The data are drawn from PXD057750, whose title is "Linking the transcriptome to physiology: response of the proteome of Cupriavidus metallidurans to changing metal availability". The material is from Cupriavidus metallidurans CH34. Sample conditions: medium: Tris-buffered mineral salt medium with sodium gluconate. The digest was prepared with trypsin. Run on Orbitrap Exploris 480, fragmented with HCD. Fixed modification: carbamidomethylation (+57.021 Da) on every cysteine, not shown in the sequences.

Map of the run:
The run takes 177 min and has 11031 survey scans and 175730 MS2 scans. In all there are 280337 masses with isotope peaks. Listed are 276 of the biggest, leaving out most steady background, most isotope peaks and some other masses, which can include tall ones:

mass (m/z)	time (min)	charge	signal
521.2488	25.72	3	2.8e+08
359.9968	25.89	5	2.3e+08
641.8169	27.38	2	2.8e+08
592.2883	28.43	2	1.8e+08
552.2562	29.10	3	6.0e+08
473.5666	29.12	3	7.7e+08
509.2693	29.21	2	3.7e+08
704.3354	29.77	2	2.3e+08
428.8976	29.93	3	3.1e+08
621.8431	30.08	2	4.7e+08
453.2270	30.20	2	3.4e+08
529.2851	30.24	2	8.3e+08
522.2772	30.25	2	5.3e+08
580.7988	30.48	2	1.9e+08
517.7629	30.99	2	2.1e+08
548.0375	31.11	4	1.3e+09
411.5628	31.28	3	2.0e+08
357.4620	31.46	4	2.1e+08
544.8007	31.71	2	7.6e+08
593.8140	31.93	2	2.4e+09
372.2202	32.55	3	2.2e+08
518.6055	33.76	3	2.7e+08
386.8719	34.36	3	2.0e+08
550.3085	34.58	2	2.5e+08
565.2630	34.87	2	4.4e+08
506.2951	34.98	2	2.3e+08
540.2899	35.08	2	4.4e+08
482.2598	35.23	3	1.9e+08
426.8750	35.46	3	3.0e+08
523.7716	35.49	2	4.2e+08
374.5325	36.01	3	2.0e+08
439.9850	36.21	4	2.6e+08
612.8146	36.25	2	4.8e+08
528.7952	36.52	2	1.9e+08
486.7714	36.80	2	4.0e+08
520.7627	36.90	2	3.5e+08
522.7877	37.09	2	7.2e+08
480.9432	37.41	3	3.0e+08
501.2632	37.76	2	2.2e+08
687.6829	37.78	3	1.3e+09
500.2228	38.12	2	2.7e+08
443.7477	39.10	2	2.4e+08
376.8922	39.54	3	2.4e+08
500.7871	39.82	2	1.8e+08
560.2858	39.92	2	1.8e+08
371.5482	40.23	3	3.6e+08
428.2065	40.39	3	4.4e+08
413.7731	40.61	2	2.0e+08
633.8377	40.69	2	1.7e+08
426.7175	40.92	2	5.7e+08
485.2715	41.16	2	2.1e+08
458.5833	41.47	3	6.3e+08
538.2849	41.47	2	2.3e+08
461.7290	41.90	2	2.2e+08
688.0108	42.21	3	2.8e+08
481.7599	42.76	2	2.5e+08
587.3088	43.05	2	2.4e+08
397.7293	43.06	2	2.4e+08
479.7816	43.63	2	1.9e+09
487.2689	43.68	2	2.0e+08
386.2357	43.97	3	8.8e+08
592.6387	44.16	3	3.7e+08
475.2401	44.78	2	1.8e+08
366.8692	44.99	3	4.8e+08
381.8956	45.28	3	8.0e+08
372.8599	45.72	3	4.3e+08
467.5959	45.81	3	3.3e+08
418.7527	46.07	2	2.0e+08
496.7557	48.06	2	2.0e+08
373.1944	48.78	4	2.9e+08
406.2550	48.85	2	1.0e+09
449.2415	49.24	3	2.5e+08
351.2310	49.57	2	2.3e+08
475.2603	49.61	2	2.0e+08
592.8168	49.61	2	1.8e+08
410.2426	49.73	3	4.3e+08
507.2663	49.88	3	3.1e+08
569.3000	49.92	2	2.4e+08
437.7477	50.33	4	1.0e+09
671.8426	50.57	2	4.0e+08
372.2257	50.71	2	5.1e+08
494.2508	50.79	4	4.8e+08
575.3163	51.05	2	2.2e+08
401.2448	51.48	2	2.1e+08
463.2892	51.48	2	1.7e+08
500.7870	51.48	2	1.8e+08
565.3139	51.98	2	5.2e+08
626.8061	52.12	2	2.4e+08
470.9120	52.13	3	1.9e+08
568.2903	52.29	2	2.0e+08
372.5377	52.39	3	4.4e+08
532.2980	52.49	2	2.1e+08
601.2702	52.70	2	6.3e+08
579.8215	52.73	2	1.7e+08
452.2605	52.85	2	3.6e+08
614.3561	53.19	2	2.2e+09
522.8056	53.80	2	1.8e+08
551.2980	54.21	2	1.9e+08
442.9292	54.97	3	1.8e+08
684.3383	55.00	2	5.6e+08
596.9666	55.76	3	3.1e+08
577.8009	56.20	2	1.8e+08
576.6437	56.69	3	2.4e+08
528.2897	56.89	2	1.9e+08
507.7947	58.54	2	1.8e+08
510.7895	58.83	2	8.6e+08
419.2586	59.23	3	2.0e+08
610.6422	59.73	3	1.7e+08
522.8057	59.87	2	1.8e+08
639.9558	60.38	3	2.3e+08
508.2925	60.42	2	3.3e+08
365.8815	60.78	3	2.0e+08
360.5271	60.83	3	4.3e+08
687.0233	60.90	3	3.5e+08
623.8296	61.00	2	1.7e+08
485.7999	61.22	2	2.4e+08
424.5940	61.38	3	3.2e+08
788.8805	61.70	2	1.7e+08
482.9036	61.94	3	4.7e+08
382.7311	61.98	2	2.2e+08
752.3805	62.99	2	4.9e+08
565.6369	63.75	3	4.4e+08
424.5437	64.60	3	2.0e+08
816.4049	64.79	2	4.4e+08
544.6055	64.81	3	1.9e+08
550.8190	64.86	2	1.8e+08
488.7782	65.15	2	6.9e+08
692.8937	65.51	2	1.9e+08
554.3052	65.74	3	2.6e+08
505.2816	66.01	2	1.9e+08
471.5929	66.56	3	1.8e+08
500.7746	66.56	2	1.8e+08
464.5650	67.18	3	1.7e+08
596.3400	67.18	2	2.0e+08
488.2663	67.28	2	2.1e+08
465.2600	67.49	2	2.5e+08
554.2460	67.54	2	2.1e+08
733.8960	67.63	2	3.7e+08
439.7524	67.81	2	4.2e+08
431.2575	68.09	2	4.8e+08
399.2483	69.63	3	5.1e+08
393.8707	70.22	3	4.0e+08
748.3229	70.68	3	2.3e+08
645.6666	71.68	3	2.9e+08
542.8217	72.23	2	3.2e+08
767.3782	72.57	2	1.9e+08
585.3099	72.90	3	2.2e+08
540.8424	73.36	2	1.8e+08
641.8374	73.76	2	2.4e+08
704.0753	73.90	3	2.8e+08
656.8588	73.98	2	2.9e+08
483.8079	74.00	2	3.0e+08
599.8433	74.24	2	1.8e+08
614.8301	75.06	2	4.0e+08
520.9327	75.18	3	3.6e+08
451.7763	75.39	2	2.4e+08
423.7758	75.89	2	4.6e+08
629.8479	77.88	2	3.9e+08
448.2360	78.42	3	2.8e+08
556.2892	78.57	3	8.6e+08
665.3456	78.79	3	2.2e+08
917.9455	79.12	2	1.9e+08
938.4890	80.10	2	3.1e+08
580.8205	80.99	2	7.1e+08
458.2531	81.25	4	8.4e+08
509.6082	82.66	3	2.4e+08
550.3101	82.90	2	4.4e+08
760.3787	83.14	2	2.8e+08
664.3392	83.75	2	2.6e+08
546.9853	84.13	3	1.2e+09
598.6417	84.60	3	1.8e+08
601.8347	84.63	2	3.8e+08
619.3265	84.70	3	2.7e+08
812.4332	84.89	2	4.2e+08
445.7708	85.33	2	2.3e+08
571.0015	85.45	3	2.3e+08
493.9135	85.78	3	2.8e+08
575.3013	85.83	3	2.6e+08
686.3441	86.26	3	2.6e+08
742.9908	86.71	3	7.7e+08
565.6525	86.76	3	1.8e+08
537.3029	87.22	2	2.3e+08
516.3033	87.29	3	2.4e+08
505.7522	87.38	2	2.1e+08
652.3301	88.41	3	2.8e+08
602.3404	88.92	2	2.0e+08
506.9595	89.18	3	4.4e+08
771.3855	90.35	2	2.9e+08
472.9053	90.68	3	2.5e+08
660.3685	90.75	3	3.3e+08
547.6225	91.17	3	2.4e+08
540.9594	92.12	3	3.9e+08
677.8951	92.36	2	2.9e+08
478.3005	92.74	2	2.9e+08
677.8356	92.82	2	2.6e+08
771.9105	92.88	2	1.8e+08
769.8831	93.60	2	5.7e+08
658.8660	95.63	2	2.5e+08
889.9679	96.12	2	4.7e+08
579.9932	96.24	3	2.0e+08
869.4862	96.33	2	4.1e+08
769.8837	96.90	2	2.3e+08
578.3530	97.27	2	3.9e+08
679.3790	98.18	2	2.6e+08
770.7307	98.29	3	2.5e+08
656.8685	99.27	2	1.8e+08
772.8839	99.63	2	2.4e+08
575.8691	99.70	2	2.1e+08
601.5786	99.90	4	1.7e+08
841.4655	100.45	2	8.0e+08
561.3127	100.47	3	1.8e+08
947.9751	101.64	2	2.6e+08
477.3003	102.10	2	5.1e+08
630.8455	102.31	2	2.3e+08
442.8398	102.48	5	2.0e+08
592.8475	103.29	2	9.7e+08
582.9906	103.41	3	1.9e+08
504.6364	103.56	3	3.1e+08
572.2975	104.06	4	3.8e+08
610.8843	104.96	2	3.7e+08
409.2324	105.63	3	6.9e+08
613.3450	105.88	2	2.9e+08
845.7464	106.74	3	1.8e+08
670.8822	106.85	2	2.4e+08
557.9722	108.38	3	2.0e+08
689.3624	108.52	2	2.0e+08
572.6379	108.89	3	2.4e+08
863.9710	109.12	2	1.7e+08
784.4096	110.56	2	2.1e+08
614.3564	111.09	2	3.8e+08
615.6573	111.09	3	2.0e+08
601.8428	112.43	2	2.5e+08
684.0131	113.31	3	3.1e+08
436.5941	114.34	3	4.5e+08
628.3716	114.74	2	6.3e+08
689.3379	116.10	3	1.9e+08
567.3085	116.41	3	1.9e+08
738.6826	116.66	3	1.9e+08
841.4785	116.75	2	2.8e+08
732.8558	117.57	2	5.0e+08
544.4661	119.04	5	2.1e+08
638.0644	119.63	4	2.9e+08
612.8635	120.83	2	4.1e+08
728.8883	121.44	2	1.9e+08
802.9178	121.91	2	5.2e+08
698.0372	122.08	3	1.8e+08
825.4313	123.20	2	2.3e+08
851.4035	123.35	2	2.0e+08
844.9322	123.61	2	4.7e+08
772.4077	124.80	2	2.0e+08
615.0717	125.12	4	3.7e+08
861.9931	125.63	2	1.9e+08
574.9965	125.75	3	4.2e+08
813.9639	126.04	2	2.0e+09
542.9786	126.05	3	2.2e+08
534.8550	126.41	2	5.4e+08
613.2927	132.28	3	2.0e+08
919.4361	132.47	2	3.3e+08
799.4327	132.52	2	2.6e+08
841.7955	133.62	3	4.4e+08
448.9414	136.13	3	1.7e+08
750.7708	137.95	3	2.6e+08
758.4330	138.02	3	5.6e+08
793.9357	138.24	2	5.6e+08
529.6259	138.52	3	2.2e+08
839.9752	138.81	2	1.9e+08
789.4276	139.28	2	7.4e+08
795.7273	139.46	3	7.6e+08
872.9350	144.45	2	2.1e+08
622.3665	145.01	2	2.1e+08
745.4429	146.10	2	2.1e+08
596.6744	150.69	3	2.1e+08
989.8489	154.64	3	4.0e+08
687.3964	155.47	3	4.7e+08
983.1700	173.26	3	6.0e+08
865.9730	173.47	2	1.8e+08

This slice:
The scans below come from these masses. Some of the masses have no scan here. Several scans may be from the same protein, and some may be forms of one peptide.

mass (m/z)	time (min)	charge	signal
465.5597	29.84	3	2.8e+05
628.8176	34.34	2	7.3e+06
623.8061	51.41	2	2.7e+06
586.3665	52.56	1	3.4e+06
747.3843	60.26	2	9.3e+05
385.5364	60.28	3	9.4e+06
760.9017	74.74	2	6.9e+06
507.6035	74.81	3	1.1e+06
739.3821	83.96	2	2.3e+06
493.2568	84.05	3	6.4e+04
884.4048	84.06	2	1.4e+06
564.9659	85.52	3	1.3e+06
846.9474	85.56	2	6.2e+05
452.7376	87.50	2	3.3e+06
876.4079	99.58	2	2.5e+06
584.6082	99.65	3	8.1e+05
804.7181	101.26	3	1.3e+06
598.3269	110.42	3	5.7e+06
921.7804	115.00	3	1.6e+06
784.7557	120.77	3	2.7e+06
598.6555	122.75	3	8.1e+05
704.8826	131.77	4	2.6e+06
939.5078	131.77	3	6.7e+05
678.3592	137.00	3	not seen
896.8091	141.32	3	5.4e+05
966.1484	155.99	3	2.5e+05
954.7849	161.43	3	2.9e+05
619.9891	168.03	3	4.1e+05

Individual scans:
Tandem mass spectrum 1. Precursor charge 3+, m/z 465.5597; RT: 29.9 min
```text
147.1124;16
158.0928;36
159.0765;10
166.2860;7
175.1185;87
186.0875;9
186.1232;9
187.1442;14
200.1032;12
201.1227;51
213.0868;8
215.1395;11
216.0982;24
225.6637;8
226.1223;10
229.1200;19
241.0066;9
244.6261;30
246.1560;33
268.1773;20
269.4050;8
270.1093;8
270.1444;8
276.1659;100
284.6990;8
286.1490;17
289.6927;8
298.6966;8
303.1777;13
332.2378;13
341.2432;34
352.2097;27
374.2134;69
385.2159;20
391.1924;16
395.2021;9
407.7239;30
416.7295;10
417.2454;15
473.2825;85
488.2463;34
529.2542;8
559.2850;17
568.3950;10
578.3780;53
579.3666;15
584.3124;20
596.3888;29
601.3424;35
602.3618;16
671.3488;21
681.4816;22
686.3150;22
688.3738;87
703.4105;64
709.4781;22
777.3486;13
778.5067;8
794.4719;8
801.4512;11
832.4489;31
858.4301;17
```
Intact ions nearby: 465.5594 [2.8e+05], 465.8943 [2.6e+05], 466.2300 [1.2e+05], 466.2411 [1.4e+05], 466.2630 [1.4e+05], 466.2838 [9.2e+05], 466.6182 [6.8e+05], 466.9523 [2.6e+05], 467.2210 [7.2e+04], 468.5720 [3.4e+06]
Top candidate: NAVDHGIEAPDTR [firm]
Protein: Chemotaxis protein CheA (Rmet_3969, Q1LG89)
Assigned peaks: y1 175.1185; y2 276.1659; y3 391.1924; y4 488.2463; y4 2+ 244.6261; y5 559.2850; y8 858.4301; b2 186.0875; a2 158.0928
Apparently also in the isolation window: KRPLTISQVAQR/3 at m/z 466.28, with y2 303.1777; y3 374.2134; y4 473.2825; b5 596.3888; y5 601.3424; y6 688.3738; y7 801.4512

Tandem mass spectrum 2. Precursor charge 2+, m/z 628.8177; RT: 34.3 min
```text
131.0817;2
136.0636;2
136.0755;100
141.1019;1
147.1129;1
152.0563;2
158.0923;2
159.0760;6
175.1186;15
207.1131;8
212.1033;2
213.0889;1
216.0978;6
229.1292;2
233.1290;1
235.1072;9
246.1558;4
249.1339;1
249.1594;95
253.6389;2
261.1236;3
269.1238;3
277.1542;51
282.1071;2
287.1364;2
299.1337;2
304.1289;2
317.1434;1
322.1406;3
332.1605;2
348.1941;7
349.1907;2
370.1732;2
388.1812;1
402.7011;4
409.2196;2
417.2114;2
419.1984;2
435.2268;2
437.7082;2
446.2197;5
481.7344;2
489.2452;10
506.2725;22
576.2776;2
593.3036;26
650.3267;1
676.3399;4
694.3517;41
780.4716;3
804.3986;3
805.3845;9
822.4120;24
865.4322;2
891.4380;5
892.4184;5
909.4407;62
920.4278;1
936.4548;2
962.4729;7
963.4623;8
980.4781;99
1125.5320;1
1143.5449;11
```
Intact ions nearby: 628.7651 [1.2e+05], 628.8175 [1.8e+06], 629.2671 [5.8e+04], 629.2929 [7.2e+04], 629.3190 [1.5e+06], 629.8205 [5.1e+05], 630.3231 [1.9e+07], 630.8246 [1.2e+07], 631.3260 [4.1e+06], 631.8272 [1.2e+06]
Top candidate: LYASQTSPYAR [firm]
Protein: Glutathione S-transferase (gst-1, Q1LJ46)
Assigned peaks: y1 175.1186; y2 246.1558; y3 409.2196; y4 506.2725; y5 593.3036; y6 694.3517; y7 822.4120; y8 909.4407; y9 980.4781; y10 1143.5449; b2 277.1542; b3 348.1941; b4 435.2268; y1-NH3 158.0923; y2-NH3 229.1292; y4-NH3 489.2452; y5-NH3 576.2776; y6-H2O 676.3399; y7-H2O 804.3986; y7-NH3 805.3845; y7-H2O 2+ 402.7011; y8-H2O 891.4380; y8-NH3 892.4184; y8-H2O 2+ 446.2197; y9-H2O 962.4729; y9-NH3 963.4623; y9-H2O 2+ 481.7344; y10-H2O 1125.5320; b4-H2O 417.2114; a2 249.1594; int(AS-CO) 131.0817; int(AS) 159.0760; int(YA-CO) 207.1131; int(SQ) 216.0978; int(PY-CO) 233.1290; int(YA) 235.1072; int(PY) 261.1236; int(ASQ-H2O) 269.1238; int(ASQ) 287.1364; int(SQT-H2O) 299.1337; int(YAS-H2O) 304.1289; int(SQT) 317.1434; int(YAS) 322.1406; int(PYA) 332.1605; int(ASQT) 388.1812; imm(Y) 136.0755

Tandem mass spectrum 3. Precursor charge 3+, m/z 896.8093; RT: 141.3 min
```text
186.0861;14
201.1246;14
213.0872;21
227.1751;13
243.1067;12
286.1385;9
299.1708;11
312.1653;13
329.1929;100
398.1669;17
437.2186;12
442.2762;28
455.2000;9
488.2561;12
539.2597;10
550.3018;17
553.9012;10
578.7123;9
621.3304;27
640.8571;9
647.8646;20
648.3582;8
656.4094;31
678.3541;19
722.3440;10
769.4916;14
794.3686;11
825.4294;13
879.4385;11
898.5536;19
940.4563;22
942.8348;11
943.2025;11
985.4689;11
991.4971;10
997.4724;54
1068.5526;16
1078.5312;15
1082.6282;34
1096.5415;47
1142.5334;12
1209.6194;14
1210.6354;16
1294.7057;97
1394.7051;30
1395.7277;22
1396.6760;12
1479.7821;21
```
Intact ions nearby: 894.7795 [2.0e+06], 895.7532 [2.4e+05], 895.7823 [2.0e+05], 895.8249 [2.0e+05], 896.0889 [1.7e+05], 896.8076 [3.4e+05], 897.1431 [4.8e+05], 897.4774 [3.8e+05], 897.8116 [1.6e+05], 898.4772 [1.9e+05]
Top candidate: HADILAGFDGVLGQPDGQGAITLLPGR [firm]
Protein: Nucleoside diphosphate hydrolase protein (NUDIX) (Rmet_2237, Q1LL60)
Assigned peaks: y3 329.1929; y4 442.2762; y6 656.4094; y7 769.4916; y11 1082.6282; y13 1294.7057; y13 2+ 647.8646; y15 1479.7821; b4 437.2186; b5 550.3018; b6 621.3304; b7 678.3541; b8 825.4294; b9 940.4563; b10 997.4724; b11 1096.5415; b12 1209.6194; b14 1394.7051; y3-NH3 312.1653; b11-H2O 1078.5312; a11 1068.5526; int(GQ) 186.0861; int(PD) 213.0872; int(IL) 227.1751; int(GQG) 243.1067; int(LGQ) 299.1708; int(GQPD) 398.1669

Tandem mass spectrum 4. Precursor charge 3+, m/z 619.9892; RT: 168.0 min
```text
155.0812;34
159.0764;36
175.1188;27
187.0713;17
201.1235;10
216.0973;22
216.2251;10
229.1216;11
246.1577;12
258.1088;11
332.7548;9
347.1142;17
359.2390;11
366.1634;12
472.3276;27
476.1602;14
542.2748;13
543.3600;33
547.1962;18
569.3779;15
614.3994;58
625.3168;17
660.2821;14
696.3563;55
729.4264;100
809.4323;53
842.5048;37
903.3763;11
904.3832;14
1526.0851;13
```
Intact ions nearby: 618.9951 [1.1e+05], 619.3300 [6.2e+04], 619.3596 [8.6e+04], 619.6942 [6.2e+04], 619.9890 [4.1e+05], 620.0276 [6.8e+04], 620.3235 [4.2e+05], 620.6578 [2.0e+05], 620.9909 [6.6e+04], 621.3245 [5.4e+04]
Top candidate: CWEALADGLLDAALLAR [firm]
Protein: Glutathione S-transferase (gst-1, Q1LJ46)
Assigned peaks: y1 175.1188; y2 246.1577; y3 359.2390; y4 472.3276; y5 543.3600; y6 614.3994; y7 729.4264; y8 842.5048; b2 347.1142; b3 476.1602; b4 547.1962; b5 660.2821; b8 903.3763; int(AD-CO) 159.0764; int(AD) 187.0713; int(DAA) 258.1088

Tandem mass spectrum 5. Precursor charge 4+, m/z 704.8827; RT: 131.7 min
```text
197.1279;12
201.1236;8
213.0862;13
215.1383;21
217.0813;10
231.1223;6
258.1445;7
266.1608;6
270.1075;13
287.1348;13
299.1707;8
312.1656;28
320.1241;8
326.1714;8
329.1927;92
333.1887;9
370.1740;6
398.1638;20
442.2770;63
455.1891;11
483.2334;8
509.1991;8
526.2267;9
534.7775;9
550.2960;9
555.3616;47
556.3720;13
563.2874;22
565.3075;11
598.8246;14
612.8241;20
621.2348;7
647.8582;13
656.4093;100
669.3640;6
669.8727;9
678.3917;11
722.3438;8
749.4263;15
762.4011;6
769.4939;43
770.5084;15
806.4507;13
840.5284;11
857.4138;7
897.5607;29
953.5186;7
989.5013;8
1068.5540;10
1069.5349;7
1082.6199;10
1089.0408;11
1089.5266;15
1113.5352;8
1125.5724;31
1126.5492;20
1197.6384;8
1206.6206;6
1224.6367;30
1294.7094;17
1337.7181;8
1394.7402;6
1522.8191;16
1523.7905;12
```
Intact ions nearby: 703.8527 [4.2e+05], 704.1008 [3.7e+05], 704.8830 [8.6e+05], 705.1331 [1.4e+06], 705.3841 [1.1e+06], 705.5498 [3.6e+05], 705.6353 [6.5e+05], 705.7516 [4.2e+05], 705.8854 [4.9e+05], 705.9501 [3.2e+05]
Compared with scan 3, the neutral mass is about 128.10 Da heavier. Recurring here: scan 3's y3, y4, y6, y7, y13 and y13 2+. Moved by the same mass: that scan's b4 to 565.3075 (b5 here), b5 to 678.3917 (b6 here), b6 to 749.4263 (b7 here), b7 to 806.4507 (b8 here), b8 to 953.5186 (b9 here).
Top candidate: KHADILAGFDGVLGQPDGQGAITLLPGR [firm]
Protein: Nucleoside diphosphate hydrolase protein (NUDIX) (Rmet_2237, Q1LL60)
Assigned peaks: y3 329.1927; y4 442.2770; y5 555.3616; y6 656.4093; y7 769.4939; y8 840.5284; y13 1294.7094; y13 2+ 647.8582; b2 266.1608; b5 565.3075; b6 678.3917; b7 749.4263; b8 806.4507; b9 953.5186; b10 1068.5540; b10 2+ 534.7775; b11 1125.5724; b11 2+ 563.2874; b12 1224.6367; b12 2+ 612.8241; b13 1337.7181; b13 2+ 669.3640; b14 1394.7402; y3-NH3 312.1656; b12-H2O 1206.6206; int(IT-H2O) 197.1279; int(PD) 213.0862; int(IT) 215.1383; int(PDG) 270.1075; int(LGQ) 299.1707; int(GFD) 320.1241; int(GQPD) 398.1638; int(PDGQG) 455.1891; int(PDGQGA) 526.2267

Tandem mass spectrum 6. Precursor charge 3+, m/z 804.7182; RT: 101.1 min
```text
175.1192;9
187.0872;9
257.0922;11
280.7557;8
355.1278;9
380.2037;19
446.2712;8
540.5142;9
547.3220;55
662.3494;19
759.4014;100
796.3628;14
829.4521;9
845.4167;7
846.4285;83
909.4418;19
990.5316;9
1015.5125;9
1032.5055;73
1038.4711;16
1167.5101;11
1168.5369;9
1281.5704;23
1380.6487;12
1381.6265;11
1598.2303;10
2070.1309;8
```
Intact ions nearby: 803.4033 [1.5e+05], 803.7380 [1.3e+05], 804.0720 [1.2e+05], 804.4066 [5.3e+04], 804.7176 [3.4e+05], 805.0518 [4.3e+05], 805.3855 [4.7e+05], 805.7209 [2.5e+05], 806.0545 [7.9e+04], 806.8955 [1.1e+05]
Top candidate: KIDYEM(+15.99)IEENVWSPDTTIGR [firm]
Protein: Glutathione S-transferase (gst-1, Q1LJ46)
Assigned peaks: y1 175.1192; y4 446.2712; y5 547.3220; y6 662.3494; y7 759.4014; y7 2+ 380.2037; y8 846.4285; y9 1032.5055; b6 796.3628; b7 909.4418; b8 1038.4711; b9 1167.5101; b10 1281.5704; b11 1380.6487

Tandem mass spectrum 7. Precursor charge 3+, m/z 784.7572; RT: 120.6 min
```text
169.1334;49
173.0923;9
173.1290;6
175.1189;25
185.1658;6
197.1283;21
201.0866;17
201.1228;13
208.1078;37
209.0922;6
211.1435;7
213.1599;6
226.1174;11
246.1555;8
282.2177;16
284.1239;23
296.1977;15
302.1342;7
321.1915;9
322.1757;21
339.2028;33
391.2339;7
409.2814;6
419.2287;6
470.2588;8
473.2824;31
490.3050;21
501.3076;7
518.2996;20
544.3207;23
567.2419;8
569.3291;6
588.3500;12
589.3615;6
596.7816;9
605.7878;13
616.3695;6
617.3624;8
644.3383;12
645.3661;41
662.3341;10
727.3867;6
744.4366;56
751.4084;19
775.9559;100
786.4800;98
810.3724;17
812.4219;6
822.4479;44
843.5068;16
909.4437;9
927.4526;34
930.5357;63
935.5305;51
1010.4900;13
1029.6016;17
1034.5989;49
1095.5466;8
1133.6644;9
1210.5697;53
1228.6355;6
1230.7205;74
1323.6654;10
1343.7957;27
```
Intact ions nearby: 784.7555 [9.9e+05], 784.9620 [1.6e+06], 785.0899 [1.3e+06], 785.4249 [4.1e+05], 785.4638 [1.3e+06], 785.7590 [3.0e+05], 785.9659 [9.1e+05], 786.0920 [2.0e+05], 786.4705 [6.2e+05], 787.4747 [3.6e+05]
Top candidate: AETVSRPADPADIVSVVTAGVAAR [firm]
Protein: Nucleoside diphosphate hydrolase protein (NUDIX) (Rmet_2237, Q1LL60)
Assigned peaks: y1 175.1189; y2 246.1555; y5 473.2824; y6 544.3207; y7 645.3661; y8 744.4366; y9 843.5068; y10 930.5357; y11 1029.6016; b2 201.0866; b3 302.1342; b6 644.3383; b8 812.4219; b9 927.4526; b11 1095.5466; b12 1210.5697; b12 2+ 605.7878; b13 1323.6654; b13 2+ 662.3341; b3-H2O 284.1239; b9-H2O 909.4437; b12-H2O 2+ 596.7816; a2 173.0923; int(PADPAD) 567.2419

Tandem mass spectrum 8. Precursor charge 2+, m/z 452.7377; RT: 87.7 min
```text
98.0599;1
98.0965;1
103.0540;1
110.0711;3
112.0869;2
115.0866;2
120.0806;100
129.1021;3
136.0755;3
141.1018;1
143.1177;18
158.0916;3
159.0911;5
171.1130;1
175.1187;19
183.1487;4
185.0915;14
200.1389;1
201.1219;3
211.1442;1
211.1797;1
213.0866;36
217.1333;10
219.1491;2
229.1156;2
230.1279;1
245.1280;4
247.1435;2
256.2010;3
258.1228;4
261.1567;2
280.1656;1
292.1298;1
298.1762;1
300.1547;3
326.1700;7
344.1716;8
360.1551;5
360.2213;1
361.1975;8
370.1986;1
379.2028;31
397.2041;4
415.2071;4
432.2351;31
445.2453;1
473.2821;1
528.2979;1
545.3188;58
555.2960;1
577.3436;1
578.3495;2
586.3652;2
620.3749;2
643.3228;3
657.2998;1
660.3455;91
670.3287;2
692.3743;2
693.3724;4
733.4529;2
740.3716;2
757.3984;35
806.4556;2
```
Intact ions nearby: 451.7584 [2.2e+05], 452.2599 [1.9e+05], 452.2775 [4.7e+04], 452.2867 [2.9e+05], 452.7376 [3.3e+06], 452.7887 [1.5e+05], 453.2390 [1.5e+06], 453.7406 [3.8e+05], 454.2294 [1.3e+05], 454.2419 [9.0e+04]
Top candidate: FPDIAWR [firm]
Protein: Glutathione S-transferase (gst-1, Q1LJ46)
Assigned peaks: y1 175.1187; y2 361.1975; y3 432.2351; y4 545.3188; y5 660.3455; y6 757.3984; y6 2+ 379.2028; b2 245.1280; b3 360.1551; y1-NH3 158.0916; y2-NH3 344.1716; y3-NH3 415.2071; y4-NH3 528.2979; y5-NH3 643.3228; y6-NH3 740.3716; y6-H2O 2+ 370.1986; a2 217.1333; int(PD-CO) 185.0915; int(PD) 213.0866; int(AW-CO) 230.1279; int(AW) 258.1228; int(DIA) 300.1547; int(PDI) 326.1700; imm(R-NH3) 112.0869; imm(F) 120.0806; imm(W) 159.0911

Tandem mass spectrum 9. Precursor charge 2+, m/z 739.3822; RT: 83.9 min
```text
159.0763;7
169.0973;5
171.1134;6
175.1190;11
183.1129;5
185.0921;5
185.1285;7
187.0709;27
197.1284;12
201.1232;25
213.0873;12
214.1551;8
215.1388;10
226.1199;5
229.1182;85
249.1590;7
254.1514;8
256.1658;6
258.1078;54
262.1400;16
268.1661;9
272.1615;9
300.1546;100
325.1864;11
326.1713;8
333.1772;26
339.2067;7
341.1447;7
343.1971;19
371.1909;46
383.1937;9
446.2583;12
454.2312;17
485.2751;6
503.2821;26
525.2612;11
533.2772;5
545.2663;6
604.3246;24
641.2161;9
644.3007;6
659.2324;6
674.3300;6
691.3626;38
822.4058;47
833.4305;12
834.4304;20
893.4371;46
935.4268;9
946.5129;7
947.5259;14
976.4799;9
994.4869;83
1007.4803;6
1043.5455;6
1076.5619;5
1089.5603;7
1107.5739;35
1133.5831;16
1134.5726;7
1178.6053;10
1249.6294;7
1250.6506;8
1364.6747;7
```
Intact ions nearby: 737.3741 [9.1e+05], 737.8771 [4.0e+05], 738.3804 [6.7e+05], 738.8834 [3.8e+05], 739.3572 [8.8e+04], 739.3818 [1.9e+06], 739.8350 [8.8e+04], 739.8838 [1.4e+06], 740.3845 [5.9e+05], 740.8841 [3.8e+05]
Top candidate: IDAALTAMSTGLADK [firm]
Protein: Glutathione S-transferase (gst-1, Q1LJ46)
Assigned peaks: y2 262.1400; y3 333.1772; y4 446.2583; y5 503.2821; y6 604.3246; y7 691.3626; y8 822.4058; y9 893.4371; y10 994.4869; y11 1107.5739; y12 1178.6053; y13 1249.6294; y14 1364.6747; b2 229.1182; b3 300.1546; b4 371.1909; y5-H2O 485.2751; y7-NH3 674.3300; y10-H2O 976.4799; y11-H2O 1089.5603; a2 201.1232; a3 272.1615; a4 343.1971; int(TG) 159.0763; int(GL) 171.1134; int(AL) 185.1285; int(DA) 187.0709; int(LT-H2O) 197.1284; int(LT) 215.1388; int(AAL) 256.1658; int(DAA) 258.1078

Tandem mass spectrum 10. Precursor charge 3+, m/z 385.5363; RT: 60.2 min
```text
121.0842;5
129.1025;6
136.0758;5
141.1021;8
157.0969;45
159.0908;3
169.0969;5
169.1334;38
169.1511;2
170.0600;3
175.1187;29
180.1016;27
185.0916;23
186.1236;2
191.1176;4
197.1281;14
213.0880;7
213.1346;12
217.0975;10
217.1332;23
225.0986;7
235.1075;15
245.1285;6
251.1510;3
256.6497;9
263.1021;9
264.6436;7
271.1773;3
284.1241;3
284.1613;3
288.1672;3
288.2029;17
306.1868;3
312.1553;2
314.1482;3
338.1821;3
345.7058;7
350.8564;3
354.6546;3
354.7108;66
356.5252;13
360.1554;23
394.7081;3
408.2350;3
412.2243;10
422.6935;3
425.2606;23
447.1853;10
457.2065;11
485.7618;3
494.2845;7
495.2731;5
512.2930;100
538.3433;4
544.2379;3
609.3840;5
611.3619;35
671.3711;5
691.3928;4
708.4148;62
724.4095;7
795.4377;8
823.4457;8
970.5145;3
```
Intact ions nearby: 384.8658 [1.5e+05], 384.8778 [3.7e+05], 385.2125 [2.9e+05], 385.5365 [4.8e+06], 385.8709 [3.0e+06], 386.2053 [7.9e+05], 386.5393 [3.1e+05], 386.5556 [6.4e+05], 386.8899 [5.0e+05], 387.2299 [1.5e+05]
Top candidate: SPFDPVSHLR [firm]
Protein: Nucleoside diphosphate hydrolase protein (NUDIX) (Rmet_2237, Q1LL60)
Assigned peaks: y1 175.1187; y2 288.2029; y3 425.2606; y3 2+ 213.1346; y4 512.2930; y4 2+ 256.6497; y5 611.3619; y5 2+ 306.1868; y6 708.4148; y6 2+ 354.7108; y7 823.4457; y7 2+ 412.2243; y8 970.5145; y8 2+ 485.7618; y9 3+ 356.5252; b2 185.0916; b4 447.1853; b5 544.2379; y2-NH3 271.1773; y3-NH3 408.2350; y4-H2O 494.2845; y6-NH3 691.3928; y6-H2O 2+ 345.7058; b3-H2O 314.1482; a2 157.0969; int(PV-CO) 169.1334; int(PV) 197.1281; int(DP) 213.0880; int(PF-CO) 217.1332; int(SH) 225.0986; int(FD-CO) 235.1075; int(PF) 245.1285; int(HL) 251.1510; int(FD) 263.1021; int(PVS) 284.1613; int(DPV) 312.1553; int(SHL) 338.1821; int(PFD) 360.1554; int(PFDP) 457.2065

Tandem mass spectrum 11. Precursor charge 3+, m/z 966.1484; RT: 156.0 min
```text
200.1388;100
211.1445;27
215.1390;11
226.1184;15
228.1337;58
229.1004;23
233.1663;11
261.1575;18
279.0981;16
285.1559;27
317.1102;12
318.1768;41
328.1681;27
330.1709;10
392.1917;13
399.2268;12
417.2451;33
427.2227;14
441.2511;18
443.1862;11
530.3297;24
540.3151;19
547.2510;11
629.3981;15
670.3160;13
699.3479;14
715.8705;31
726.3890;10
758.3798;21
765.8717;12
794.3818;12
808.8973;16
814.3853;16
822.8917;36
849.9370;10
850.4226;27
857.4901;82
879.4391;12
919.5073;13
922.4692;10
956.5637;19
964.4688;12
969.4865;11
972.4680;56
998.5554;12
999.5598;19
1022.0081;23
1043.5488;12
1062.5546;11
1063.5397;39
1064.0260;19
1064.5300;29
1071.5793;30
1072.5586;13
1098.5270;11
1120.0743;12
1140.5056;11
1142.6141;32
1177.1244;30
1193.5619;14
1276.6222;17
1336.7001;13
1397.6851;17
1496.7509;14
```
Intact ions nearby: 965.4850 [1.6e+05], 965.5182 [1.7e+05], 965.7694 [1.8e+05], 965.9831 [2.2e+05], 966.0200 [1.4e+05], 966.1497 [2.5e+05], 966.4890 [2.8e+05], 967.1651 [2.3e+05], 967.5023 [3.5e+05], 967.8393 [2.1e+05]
Top candidate: KAVDPGMWDNLVAGGMPAGSDPLETLVR [speculative]
Protein: Nucleoside diphosphate hydrolase protein (NUDIX) (Rmet_2237, Q1LL60), if the peptide is right
Assigned peaks: y23 2+ 1193.5619; b2 200.1388; b7 699.3479; b13 1397.6851

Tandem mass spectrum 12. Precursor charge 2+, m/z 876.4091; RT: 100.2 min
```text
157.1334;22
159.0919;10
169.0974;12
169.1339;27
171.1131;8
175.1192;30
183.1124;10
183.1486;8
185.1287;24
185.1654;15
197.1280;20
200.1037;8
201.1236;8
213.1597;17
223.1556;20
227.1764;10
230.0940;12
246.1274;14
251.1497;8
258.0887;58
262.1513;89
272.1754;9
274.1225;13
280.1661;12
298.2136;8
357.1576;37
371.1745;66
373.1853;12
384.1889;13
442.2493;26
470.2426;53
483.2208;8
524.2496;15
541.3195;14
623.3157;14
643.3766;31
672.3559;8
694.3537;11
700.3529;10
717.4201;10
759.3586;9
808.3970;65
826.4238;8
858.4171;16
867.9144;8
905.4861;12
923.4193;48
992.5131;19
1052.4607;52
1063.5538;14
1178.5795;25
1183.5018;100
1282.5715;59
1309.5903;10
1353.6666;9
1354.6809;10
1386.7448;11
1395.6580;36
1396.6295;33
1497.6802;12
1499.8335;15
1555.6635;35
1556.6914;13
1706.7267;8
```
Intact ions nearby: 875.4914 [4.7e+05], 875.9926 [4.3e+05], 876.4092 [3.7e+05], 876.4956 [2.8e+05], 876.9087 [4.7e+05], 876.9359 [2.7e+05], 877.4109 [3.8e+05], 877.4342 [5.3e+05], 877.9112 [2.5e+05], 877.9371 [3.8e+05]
Top candidate: VPCLVMEDGGAVFDSR [firm]
Protein: Glutathione S-transferase (gst-1, Q1LJ46)
Assigned peaks: y1 175.1192; y2 262.1513; y4 524.2496; y5 623.3157; y6 694.3537; y8 808.3970; y9 923.4193; y10 1052.4607; y11 1183.5018; y12 1282.5715; y13 1395.6580; b2 197.1280; b3 357.1576; b4 470.2426; b6 700.3529; a2 169.1339; a4 442.2493; a6 672.3559; int(AV) 171.1131; int(LV-CO) 185.1654; int(LV) 213.1597; int(PC-CO) 230.0940; int(CL-CO) 246.1274; int(PC) 258.0887; int(CL) 274.1225; int(PCL) 371.1745

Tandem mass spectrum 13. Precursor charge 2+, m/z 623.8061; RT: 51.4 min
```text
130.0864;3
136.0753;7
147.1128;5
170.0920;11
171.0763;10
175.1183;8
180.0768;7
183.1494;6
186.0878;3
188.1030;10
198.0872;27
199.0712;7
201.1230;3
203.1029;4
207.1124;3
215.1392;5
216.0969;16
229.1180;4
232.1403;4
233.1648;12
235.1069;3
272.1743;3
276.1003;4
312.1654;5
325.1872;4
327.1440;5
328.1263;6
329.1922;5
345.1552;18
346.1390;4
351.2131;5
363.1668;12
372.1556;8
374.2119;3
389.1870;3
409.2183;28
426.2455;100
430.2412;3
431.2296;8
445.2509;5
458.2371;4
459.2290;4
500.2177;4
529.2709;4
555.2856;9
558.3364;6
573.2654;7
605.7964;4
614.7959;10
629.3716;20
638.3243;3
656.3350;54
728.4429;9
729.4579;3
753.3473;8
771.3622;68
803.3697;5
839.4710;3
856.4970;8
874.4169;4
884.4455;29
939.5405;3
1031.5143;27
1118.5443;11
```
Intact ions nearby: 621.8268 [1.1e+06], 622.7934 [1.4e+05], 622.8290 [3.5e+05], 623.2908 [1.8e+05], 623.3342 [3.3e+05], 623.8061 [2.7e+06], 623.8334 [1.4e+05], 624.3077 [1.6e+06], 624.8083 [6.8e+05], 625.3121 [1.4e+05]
Top candidate: QSFIDTEPPRG [firm]
Protein: Glutathione S-transferase (gst-1, Q1LJ46)
Assigned peaks: y2 232.1403; y3 329.1922; y4 426.2455; y5 555.2856; y6 656.3350; y7 771.3622; y8 884.4455; y9 1031.5143; y10 1118.5443; b2 216.0969; b3 363.1668; y3-NH3 312.1654; y4-NH3 409.2183; y6-H2O 638.3243; y7-H2O 753.3473; b2-H2O 198.0872; b2-NH3 199.0712; b3-H2O 345.1552; b3-NH3 346.1390; b4-H2O 458.2371; b5-H2O 573.2654; a2 188.1030; p-H2O 2+ 614.7959; int(ID-CO) 201.1230; int(SF-CO) 207.1124; int(ID) 229.1180; int(SF) 235.1069; int(PPR) 351.2131

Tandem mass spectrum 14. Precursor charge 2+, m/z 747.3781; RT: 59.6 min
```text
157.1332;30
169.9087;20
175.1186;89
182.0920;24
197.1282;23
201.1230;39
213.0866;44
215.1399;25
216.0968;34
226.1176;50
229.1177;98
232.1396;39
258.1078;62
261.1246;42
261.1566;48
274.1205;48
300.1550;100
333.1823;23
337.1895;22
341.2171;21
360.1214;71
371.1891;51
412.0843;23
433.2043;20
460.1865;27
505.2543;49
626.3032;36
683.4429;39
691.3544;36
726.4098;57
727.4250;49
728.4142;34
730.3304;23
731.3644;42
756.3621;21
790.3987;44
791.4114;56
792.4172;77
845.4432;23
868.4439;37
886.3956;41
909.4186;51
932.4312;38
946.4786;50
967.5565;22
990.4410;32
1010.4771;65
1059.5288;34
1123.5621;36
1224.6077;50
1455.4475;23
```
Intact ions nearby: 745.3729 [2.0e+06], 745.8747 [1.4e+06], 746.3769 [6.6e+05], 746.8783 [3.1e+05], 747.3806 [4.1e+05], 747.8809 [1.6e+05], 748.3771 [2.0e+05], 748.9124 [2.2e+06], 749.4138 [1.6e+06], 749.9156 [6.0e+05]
Compared with scan 9, this peptide measures about 15.99 Da heavier. The peaks in common include scan 9's b2, b3, b4, y3 and y7. Shifted by that mass: scan 9's y9 to 909.4186, y10 to 1010.4771, y11 to 1123.5621.
Top candidate: IDAALTAM(+15.99)STGLADK [firm]
Protein: Glutathione S-transferase (gst-1, Q1LJ46)
Assigned peaks: y3 333.1823; y7 691.3544; y9 909.4186; y10 1010.4771; y11 1123.5621; b2 229.1177; b3 300.1550; b4 371.1891; y10-CH4SO 946.4786; a2 201.1230; int(DAA) 258.1078

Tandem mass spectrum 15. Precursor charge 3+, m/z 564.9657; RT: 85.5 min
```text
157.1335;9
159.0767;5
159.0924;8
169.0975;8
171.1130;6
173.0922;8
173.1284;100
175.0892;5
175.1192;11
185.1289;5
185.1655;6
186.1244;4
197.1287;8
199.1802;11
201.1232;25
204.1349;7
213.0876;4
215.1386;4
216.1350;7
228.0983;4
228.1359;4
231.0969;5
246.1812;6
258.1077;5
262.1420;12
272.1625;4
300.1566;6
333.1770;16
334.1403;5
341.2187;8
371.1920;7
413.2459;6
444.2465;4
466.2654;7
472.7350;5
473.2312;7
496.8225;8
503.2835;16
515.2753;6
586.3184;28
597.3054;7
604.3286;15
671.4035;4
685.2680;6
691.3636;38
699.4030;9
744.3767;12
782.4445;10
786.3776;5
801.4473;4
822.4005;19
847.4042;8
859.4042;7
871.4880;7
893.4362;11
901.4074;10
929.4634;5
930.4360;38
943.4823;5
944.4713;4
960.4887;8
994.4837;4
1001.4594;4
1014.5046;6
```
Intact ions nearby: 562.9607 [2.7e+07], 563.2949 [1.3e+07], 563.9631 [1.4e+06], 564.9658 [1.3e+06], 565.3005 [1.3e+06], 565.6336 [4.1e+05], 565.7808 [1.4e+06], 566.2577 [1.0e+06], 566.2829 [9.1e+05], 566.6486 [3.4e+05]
Against scan 9, this peptide measures about 215.13 Da heavier. Recurring here: that scan's y2, y3, y5, y6, y7, y8, y9 and y10. Shifted by that mass: that scan's b2 to 444.2465 (b4 here), b3 to 515.2753 (b5 here), b4 to 586.3184 (b6 here).
Top candidate: SKIDAALTAMSTGLADK [firm]
Protein: Glutathione S-transferase (gst-1, Q1LJ46)
Assigned peaks: y2 262.1420; y3 333.1770; y5 503.2835; y6 604.3286; y7 691.3636; y8 822.4005; y9 893.4362; y10 994.4837; b2 216.1350; b4 444.2465; b5 515.2753; b6 586.3184; b7 699.4030; b9 871.4880; b8-H2O 782.4445; a7 671.4035; int(DAA) 258.1077; int(TGL) 272.1625; int(IDA) 300.1566; int(IDAA) 371.1920

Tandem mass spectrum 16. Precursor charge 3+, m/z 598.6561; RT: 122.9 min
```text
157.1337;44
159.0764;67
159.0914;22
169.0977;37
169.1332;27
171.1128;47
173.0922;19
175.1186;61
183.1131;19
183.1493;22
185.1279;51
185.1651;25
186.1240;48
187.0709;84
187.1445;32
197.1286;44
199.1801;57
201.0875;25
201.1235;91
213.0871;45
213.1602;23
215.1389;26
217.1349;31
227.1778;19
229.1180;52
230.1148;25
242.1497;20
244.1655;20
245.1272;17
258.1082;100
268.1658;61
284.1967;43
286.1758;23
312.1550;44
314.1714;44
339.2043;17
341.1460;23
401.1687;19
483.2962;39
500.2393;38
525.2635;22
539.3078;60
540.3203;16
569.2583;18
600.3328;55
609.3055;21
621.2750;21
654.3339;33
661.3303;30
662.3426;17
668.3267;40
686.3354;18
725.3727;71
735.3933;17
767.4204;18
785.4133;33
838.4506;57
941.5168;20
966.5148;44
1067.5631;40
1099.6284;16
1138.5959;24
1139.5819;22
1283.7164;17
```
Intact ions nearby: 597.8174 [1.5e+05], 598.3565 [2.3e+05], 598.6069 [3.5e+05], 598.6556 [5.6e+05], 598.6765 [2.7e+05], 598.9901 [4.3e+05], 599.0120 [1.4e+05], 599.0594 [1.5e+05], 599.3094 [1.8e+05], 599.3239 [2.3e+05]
Top candidate: N(+0.98)AALATLATQLADAGHVR [good]
Protein: Nucleoside diphosphate hydrolase protein (NUDIX) (Rmet_2237, Q1LL60)
Assigned peaks: y1 175.1186; y5 539.3078; y6 654.3339; y7 725.3727; y8 838.4506; y9 966.5148; y10 1067.5631; y11 1138.5959; b2 187.0709; b3 258.1082; b6-H2O 525.2635; a2 159.0764; a3 230.1148; int(LAT-H2O) 268.1658; int(LAT) 286.1758

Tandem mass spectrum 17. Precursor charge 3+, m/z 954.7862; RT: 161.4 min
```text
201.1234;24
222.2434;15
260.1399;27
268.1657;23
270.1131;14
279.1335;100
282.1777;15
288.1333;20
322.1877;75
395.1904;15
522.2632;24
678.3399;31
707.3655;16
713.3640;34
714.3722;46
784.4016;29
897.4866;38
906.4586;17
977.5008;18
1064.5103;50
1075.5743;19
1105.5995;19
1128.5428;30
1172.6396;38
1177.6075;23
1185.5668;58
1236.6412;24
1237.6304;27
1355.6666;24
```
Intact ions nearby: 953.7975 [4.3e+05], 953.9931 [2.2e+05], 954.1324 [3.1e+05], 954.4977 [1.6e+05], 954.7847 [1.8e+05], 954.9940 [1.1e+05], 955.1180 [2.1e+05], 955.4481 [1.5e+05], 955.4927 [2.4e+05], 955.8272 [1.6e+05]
Top candidate: TWCTGTHYTLADVAVGCALAYLDFR via the M+1 peak [good]
Protein: Glutathione S-transferase (gst-1, Q1LJ46)
Assigned peaks: y2 322.1877; y5 713.3640; y6 784.4016; y7 897.4866; y9 1128.5428; y10 1185.5668; y12 1355.6666; y12 2+ 678.3399; b2 288.1333; a2 260.1399; y5 13C 714.3722

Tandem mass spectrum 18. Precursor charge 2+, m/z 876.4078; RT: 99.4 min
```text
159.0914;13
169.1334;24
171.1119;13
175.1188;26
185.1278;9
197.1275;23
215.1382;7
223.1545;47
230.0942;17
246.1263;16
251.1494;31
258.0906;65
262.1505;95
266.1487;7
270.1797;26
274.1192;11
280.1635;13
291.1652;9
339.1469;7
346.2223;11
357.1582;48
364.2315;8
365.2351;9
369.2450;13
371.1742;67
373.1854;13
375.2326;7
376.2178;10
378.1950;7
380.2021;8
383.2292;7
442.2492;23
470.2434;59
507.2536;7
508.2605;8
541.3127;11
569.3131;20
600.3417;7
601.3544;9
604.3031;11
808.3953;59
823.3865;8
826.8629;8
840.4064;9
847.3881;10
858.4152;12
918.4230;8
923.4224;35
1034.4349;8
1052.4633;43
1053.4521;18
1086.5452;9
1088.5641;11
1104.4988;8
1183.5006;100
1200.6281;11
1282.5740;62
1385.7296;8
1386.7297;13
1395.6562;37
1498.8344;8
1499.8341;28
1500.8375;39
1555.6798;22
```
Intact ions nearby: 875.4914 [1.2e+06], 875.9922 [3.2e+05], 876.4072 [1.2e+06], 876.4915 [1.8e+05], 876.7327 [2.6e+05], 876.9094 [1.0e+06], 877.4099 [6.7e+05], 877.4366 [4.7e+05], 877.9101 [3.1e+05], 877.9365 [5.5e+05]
The same precursor as scan 12. Recurring here: that scan's y1, y2, y8, y9, y10, y11, y12 and y13.
Top candidate: VPCLVMEDGGAVFDSR [firm]
Protein: Glutathione S-transferase (gst-1, Q1LJ46)
Assigned peaks: y1 175.1188; y2 262.1505; y8 808.3953; y9 923.4224; y10 1052.4633; y11 1183.5006; y12 1282.5740; y13 1395.6562; y14 1555.6798; b2 197.1275; b3 357.1582; b4 470.2434; b5 569.3131; b3-H2O 339.1469; a2 169.1334; a4 442.2492; a5 541.3127; int(AV) 171.1119; int(PC-CO) 230.0942; int(CL-CO) 246.1263; int(PC) 258.0906; int(CL) 274.1192; int(PCL) 371.1742

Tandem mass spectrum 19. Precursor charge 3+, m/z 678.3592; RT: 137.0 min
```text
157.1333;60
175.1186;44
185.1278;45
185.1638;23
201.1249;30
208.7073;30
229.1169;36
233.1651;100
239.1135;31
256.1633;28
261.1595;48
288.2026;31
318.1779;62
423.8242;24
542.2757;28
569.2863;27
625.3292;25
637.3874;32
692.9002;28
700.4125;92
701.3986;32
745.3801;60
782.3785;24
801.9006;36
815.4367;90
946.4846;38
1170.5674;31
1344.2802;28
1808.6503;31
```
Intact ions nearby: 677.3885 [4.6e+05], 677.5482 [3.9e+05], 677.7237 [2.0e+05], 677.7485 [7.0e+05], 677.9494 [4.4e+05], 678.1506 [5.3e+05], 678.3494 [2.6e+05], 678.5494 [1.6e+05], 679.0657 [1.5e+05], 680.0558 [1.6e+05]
Top candidate: FLGLLTFASHMN(+0.98)GIVAGQR [good]
Protein: Nucleoside diphosphate hydrolase protein (NUDIX) (Rmet_2237, Q1LL60)
Assigned peaks: y1 175.1186; y7 700.4125; y8 815.4367; y9 946.4846; y10 2+ 542.2757; y11 1170.5674; y15 2+ 801.9006; b2 261.1595; b3 318.1779; a2 233.1651

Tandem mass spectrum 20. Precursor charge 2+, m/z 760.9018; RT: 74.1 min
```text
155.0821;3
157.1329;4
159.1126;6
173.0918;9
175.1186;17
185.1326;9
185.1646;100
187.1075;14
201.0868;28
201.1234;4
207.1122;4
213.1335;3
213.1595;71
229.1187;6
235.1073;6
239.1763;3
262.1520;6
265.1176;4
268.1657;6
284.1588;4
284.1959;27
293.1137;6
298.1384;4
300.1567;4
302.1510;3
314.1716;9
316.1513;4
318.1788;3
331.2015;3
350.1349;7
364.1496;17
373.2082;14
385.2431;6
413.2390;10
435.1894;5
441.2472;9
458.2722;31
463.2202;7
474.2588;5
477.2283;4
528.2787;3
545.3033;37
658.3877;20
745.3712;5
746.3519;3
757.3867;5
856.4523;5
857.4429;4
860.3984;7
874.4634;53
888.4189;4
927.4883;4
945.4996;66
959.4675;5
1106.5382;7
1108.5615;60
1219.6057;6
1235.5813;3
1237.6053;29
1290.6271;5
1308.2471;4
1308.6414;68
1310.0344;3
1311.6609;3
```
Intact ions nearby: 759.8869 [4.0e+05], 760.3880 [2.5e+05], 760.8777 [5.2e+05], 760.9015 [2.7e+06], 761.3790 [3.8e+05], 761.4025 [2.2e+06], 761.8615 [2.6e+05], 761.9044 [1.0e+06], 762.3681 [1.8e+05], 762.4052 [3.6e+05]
Top candidate: VIAEYADTLSPVSR [firm]
Protein: Glutathione S-transferase (gst-1, Q1LJ46)
Assigned peaks: y1 175.1186; y2 262.1520; y4 458.2722; y5 545.3033; y6 658.3877; y8 874.4634; y9 945.4996; y10 1108.5615; y11 1237.6053; y12 1308.6414; b2 213.1595; b3 284.1959; b4 413.2390; y4-NH3 441.2472; y5-NH3 528.2787; y8-H2O 856.4523; y8-NH3 857.4429; y9-H2O 927.4883; y12-H2O 1290.6271; a2 185.1646; a4 385.2431; int(AE-CO) 173.0918; int(AE) 201.0868; int(LS) 201.1234; int(YA-CO) 207.1122; int(YA) 235.1073; int(EY-CO) 265.1176; int(SPV) 284.1588; int(EY) 293.1137; int(IAE) 314.1716; int(YAD) 350.1349; int(AEY) 364.1496; int(AEYA) 435.1894
Apparently also in the isolation window: VSVEFVDGDVTPEK/2 at m/z 760.88, with b2 187.1075; y3 373.2082; y4 474.2588; y7 745.3712; y8 860.3984; y9 959.4675; y10 1106.5382; y11 1235.5813

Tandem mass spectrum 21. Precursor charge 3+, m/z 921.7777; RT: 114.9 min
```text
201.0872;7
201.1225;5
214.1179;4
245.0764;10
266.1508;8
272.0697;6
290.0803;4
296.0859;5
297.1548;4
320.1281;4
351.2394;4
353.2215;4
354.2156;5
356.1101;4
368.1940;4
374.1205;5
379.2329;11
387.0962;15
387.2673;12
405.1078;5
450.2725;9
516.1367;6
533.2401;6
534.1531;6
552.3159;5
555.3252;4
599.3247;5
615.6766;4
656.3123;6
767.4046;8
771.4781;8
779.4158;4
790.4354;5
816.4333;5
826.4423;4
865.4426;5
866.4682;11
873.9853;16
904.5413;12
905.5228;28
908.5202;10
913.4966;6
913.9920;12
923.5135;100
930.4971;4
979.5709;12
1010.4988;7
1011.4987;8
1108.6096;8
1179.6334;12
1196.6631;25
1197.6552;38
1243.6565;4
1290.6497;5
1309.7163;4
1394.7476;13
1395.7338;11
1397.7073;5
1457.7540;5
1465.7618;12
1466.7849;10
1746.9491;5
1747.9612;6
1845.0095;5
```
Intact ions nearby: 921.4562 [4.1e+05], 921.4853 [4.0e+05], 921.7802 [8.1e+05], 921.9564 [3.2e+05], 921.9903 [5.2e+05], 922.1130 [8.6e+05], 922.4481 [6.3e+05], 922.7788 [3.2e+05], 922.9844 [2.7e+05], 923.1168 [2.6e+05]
Top candidate: ECDEESGIPPALASQAEAHGVIDVLR [good]
Protein: Nucleoside diphosphate hydrolase protein (NUDIX) (Rmet_2237, Q1LL60)
Assigned peaks: y3 387.2673; y7 771.4781; y8 908.5202; y9 979.5709; y10 1108.6096; y11 1179.6334; y13 1394.7476; y14 1465.7618; y17 1746.9491; y17 2+ 873.9853; b2 290.0803; b3 405.1078; b4 534.1531; y16-H2O 2+ 816.4333; y18-H2O 2+ 913.4966; y18-NH3 2+ 913.9920; b2-H2O 272.0697; b3-H2O 387.0962; b4-H2O 516.1367; int(PPA) 266.1508; int(DEE-H2O) 356.1101; int(DEE) 374.1205; int(IPPA) 379.2329; int(PPALA) 450.2725; y17 13C 1747.9612

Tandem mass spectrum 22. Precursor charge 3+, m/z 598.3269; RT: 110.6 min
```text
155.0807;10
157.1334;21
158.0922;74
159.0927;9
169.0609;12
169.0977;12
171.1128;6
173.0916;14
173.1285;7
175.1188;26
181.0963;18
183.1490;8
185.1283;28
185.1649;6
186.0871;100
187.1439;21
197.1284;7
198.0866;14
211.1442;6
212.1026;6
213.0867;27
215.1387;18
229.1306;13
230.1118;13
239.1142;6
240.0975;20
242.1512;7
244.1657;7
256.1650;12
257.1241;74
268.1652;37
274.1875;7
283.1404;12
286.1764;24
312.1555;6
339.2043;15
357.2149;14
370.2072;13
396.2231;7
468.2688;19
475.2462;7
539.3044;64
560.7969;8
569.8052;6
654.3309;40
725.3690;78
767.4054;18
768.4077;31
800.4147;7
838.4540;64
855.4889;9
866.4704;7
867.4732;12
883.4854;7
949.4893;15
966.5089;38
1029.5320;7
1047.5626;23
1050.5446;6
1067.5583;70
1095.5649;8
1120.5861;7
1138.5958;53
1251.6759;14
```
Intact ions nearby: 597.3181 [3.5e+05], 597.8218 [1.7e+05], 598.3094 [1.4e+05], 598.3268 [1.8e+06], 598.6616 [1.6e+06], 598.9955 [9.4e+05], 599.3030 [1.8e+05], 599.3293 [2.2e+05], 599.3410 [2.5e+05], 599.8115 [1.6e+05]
Relative to scan 16, this peptide measures about 0.99 Da lighter. Shared peaks include scan 16's y1, y5, y6, y7, y8, y9, y10 and y11. Shifted by that mass: scan 16's b2 to 186.0871, b3 to 257.1241.
Top candidate: NAALATLATQLADAGHVR [firm]
Protein: Nucleoside diphosphate hydrolase protein (NUDIX) (Rmet_2237, Q1LL60)
Assigned peaks: y1 175.1188; y2 274.1875; y4 468.2688; y5 539.3044; y6 654.3309; y7 725.3690; y8 838.4540; y9 966.5089; y10 1067.5583; y11 1138.5958; y11 2+ 569.8052; y12 1251.6759; b2 186.0871; b3 257.1241; b4 370.2072; y9-NH3 949.4893; y9-NH3 2+ 475.2462; y11-H2O 1120.5861; y11-H2O 2+ 560.7969; b2-NH3 169.0609; b3-H2O 239.1142; b3-NH3 240.0975; a2 158.0922; a3 229.1306; int(AT-H2O) 155.0807; int(AL-CO) 157.1334; int(AT) 173.0916; int(AL) 185.1283; int(TL-CO) 187.1439; int(TL-H2O) 197.1284; int(TQ-H2O) 212.1026; int(TL) 215.1387; int(TQ) 230.1118; int(QL) 242.1512; int(AAL) 256.1650; int(LAT-H2O) 268.1652; int(LAT) 286.1764; int(ALAT) 357.2149

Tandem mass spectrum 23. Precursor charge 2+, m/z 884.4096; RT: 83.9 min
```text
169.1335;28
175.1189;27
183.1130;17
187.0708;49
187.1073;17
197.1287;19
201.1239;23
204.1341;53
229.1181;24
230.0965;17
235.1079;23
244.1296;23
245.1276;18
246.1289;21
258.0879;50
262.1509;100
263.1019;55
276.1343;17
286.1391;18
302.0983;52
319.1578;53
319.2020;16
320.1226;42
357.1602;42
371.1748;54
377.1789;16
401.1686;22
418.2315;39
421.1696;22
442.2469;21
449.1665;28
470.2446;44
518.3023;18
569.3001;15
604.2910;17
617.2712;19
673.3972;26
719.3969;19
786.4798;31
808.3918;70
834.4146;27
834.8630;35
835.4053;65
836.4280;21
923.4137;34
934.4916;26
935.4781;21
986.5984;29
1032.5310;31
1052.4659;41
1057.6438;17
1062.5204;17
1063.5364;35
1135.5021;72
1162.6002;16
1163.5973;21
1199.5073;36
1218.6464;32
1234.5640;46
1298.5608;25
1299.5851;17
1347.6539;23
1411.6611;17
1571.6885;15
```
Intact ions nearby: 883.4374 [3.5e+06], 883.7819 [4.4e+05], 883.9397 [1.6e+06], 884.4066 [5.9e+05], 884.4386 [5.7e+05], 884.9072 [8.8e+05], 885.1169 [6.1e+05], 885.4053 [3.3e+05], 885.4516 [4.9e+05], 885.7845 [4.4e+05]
Against scan 12, the neutral mass is about 16.00 Da heavier. Shared peaks include that scan's b2, b3, b4, y1, y2, y8, y9 and y10. Shifted by that mass: that scan's y11 to 1199.5073, y12 to 1298.5608, y13 to 1411.6611.
Top candidate: VPCLVM(+15.99)EDGGAVFDSR [firm]
Protein: Glutathione S-transferase (gst-1, Q1LJ46)
Assigned peaks: y1 175.1189; y2 262.1509; y3 377.1789; y8 808.3918; y9 923.4137; y10 1052.4659; y11 1199.5073; y12 1298.5608; y13 1411.6611; y14 1571.6885; y15 2+ 834.8630; b2 197.1287; b3 357.1602; b4 470.2446; y2-NH3 245.1276; y11-CH4SO 1135.5021; y12-CH4SO 1234.5640; y13-CH4SO 1347.6539; a2 169.1335; a4 442.2469; int(EDG) 302.0983; int(PCL) 371.1748

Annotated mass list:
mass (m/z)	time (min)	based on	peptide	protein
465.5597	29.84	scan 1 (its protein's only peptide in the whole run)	NAVDHGIEAPDTR	Chemotaxis protein CheA (Q1LG89) (rests on one peptide)
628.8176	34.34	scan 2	LYASQTSPYAR	gst-1
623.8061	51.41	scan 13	QSFIDTEPPRG	gst-1
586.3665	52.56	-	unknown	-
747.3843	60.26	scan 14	IDAALTAM(+15.99)STGLADK	gst-1
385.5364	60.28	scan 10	SPFDPVSHLR	Nucleoside diphosphate hydrolase protein (NUDIX) (Q1LL60)
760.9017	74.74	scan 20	VIAEYADTLSPVSR	gst-1
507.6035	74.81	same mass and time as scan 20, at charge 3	VIAEYADTLSPVSR	gst-1
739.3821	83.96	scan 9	IDAALTAMSTGLADK	gst-1
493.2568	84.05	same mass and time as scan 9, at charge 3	IDAALTAMSTGLADK	gst-1
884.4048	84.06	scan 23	VPCLVM(+15.99)EDGGAVFDSR	gst-1
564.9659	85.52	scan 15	SKIDAALTAMSTGLADK	gst-1
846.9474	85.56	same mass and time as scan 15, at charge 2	SKIDAALTAMSTGLADK	gst-1
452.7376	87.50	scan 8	FPDIAWR	gst-1
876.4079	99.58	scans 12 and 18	VPCLVMEDGGAVFDSR	gst-1
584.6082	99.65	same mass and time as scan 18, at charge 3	VPCLVMEDGGAVFDSR	gst-1
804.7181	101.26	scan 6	KIDYEM(+15.99)IEENVWSPDTTIGR	gst-1
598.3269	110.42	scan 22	NAALATLATQLADAGHVR	Nucleoside diphosphate hydrolase protein (NUDIX) (Q1LL60)
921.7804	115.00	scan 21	ECDEESGIPPALASQAEAHGVIDVLR	Nucleoside diphosphate hydrolase protein (NUDIX) (Q1LL60)
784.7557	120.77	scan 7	AETVSRPADPADIVSVVTAGVAAR	Nucleoside diphosphate hydrolase protein (NUDIX) (Q1LL60)
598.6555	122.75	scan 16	N(+0.98)AALATLATQLADAGHVR	Nucleoside diphosphate hydrolase protein (NUDIX) (Q1LL60)
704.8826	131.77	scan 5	KHADILAGFDGVLGQPDGQGAITLLPGR	Nucleoside diphosphate hydrolase protein (NUDIX) (Q1LL60)
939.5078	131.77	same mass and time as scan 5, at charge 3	KHADILAGFDGVLGQPDGQGAITLLPGR	Nucleoside diphosphate hydrolase protein (NUDIX) (Q1LL60)
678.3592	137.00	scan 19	FLGLLTFASHMN(+0.98)GIVAGQR	Nucleoside diphosphate hydrolase protein (NUDIX) (Q1LL60)
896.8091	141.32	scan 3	HADILAGFDGVLGQPDGQGAITLLPGR	Nucleoside diphosphate hydrolase protein (NUDIX) (Q1LL60)
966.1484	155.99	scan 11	KAVDPGMWDNLVAGGMPAGSDPLETLVR (only a guess)	Nucleoside diphosphate hydrolase protein (NUDIX) (Q1LL60), if the peptide is right
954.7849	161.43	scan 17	TWCTGTHYTLADVAVGCALAYLDFR via the M+1 peak	gst-1
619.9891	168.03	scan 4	CWEALADGLLDAALLAR	gst-1

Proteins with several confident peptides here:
- Scans 2, 4, 6, 8, 9, 12, 13, 14, 15, 17, 18, 20 and 23: 10 peptides of Glutathione S-transferase (gst-1, Q1LJ46). These scans cover residues 3-13, 23-42, 49-78, 92-108, 129-177 and 194-204 of its 204 residues.
- Scans 3, 5, 7, 10, 16, 19, 21 and 22: 7 peptides of Nucleoside diphosphate hydrolase protein (NUDIX) (Rmet_2237, Q1LL60). These scans cover residues 2-35, 49-76, 83-100, 128-146 and 185-210 of its 283 residues. Scan 11 may belong here too.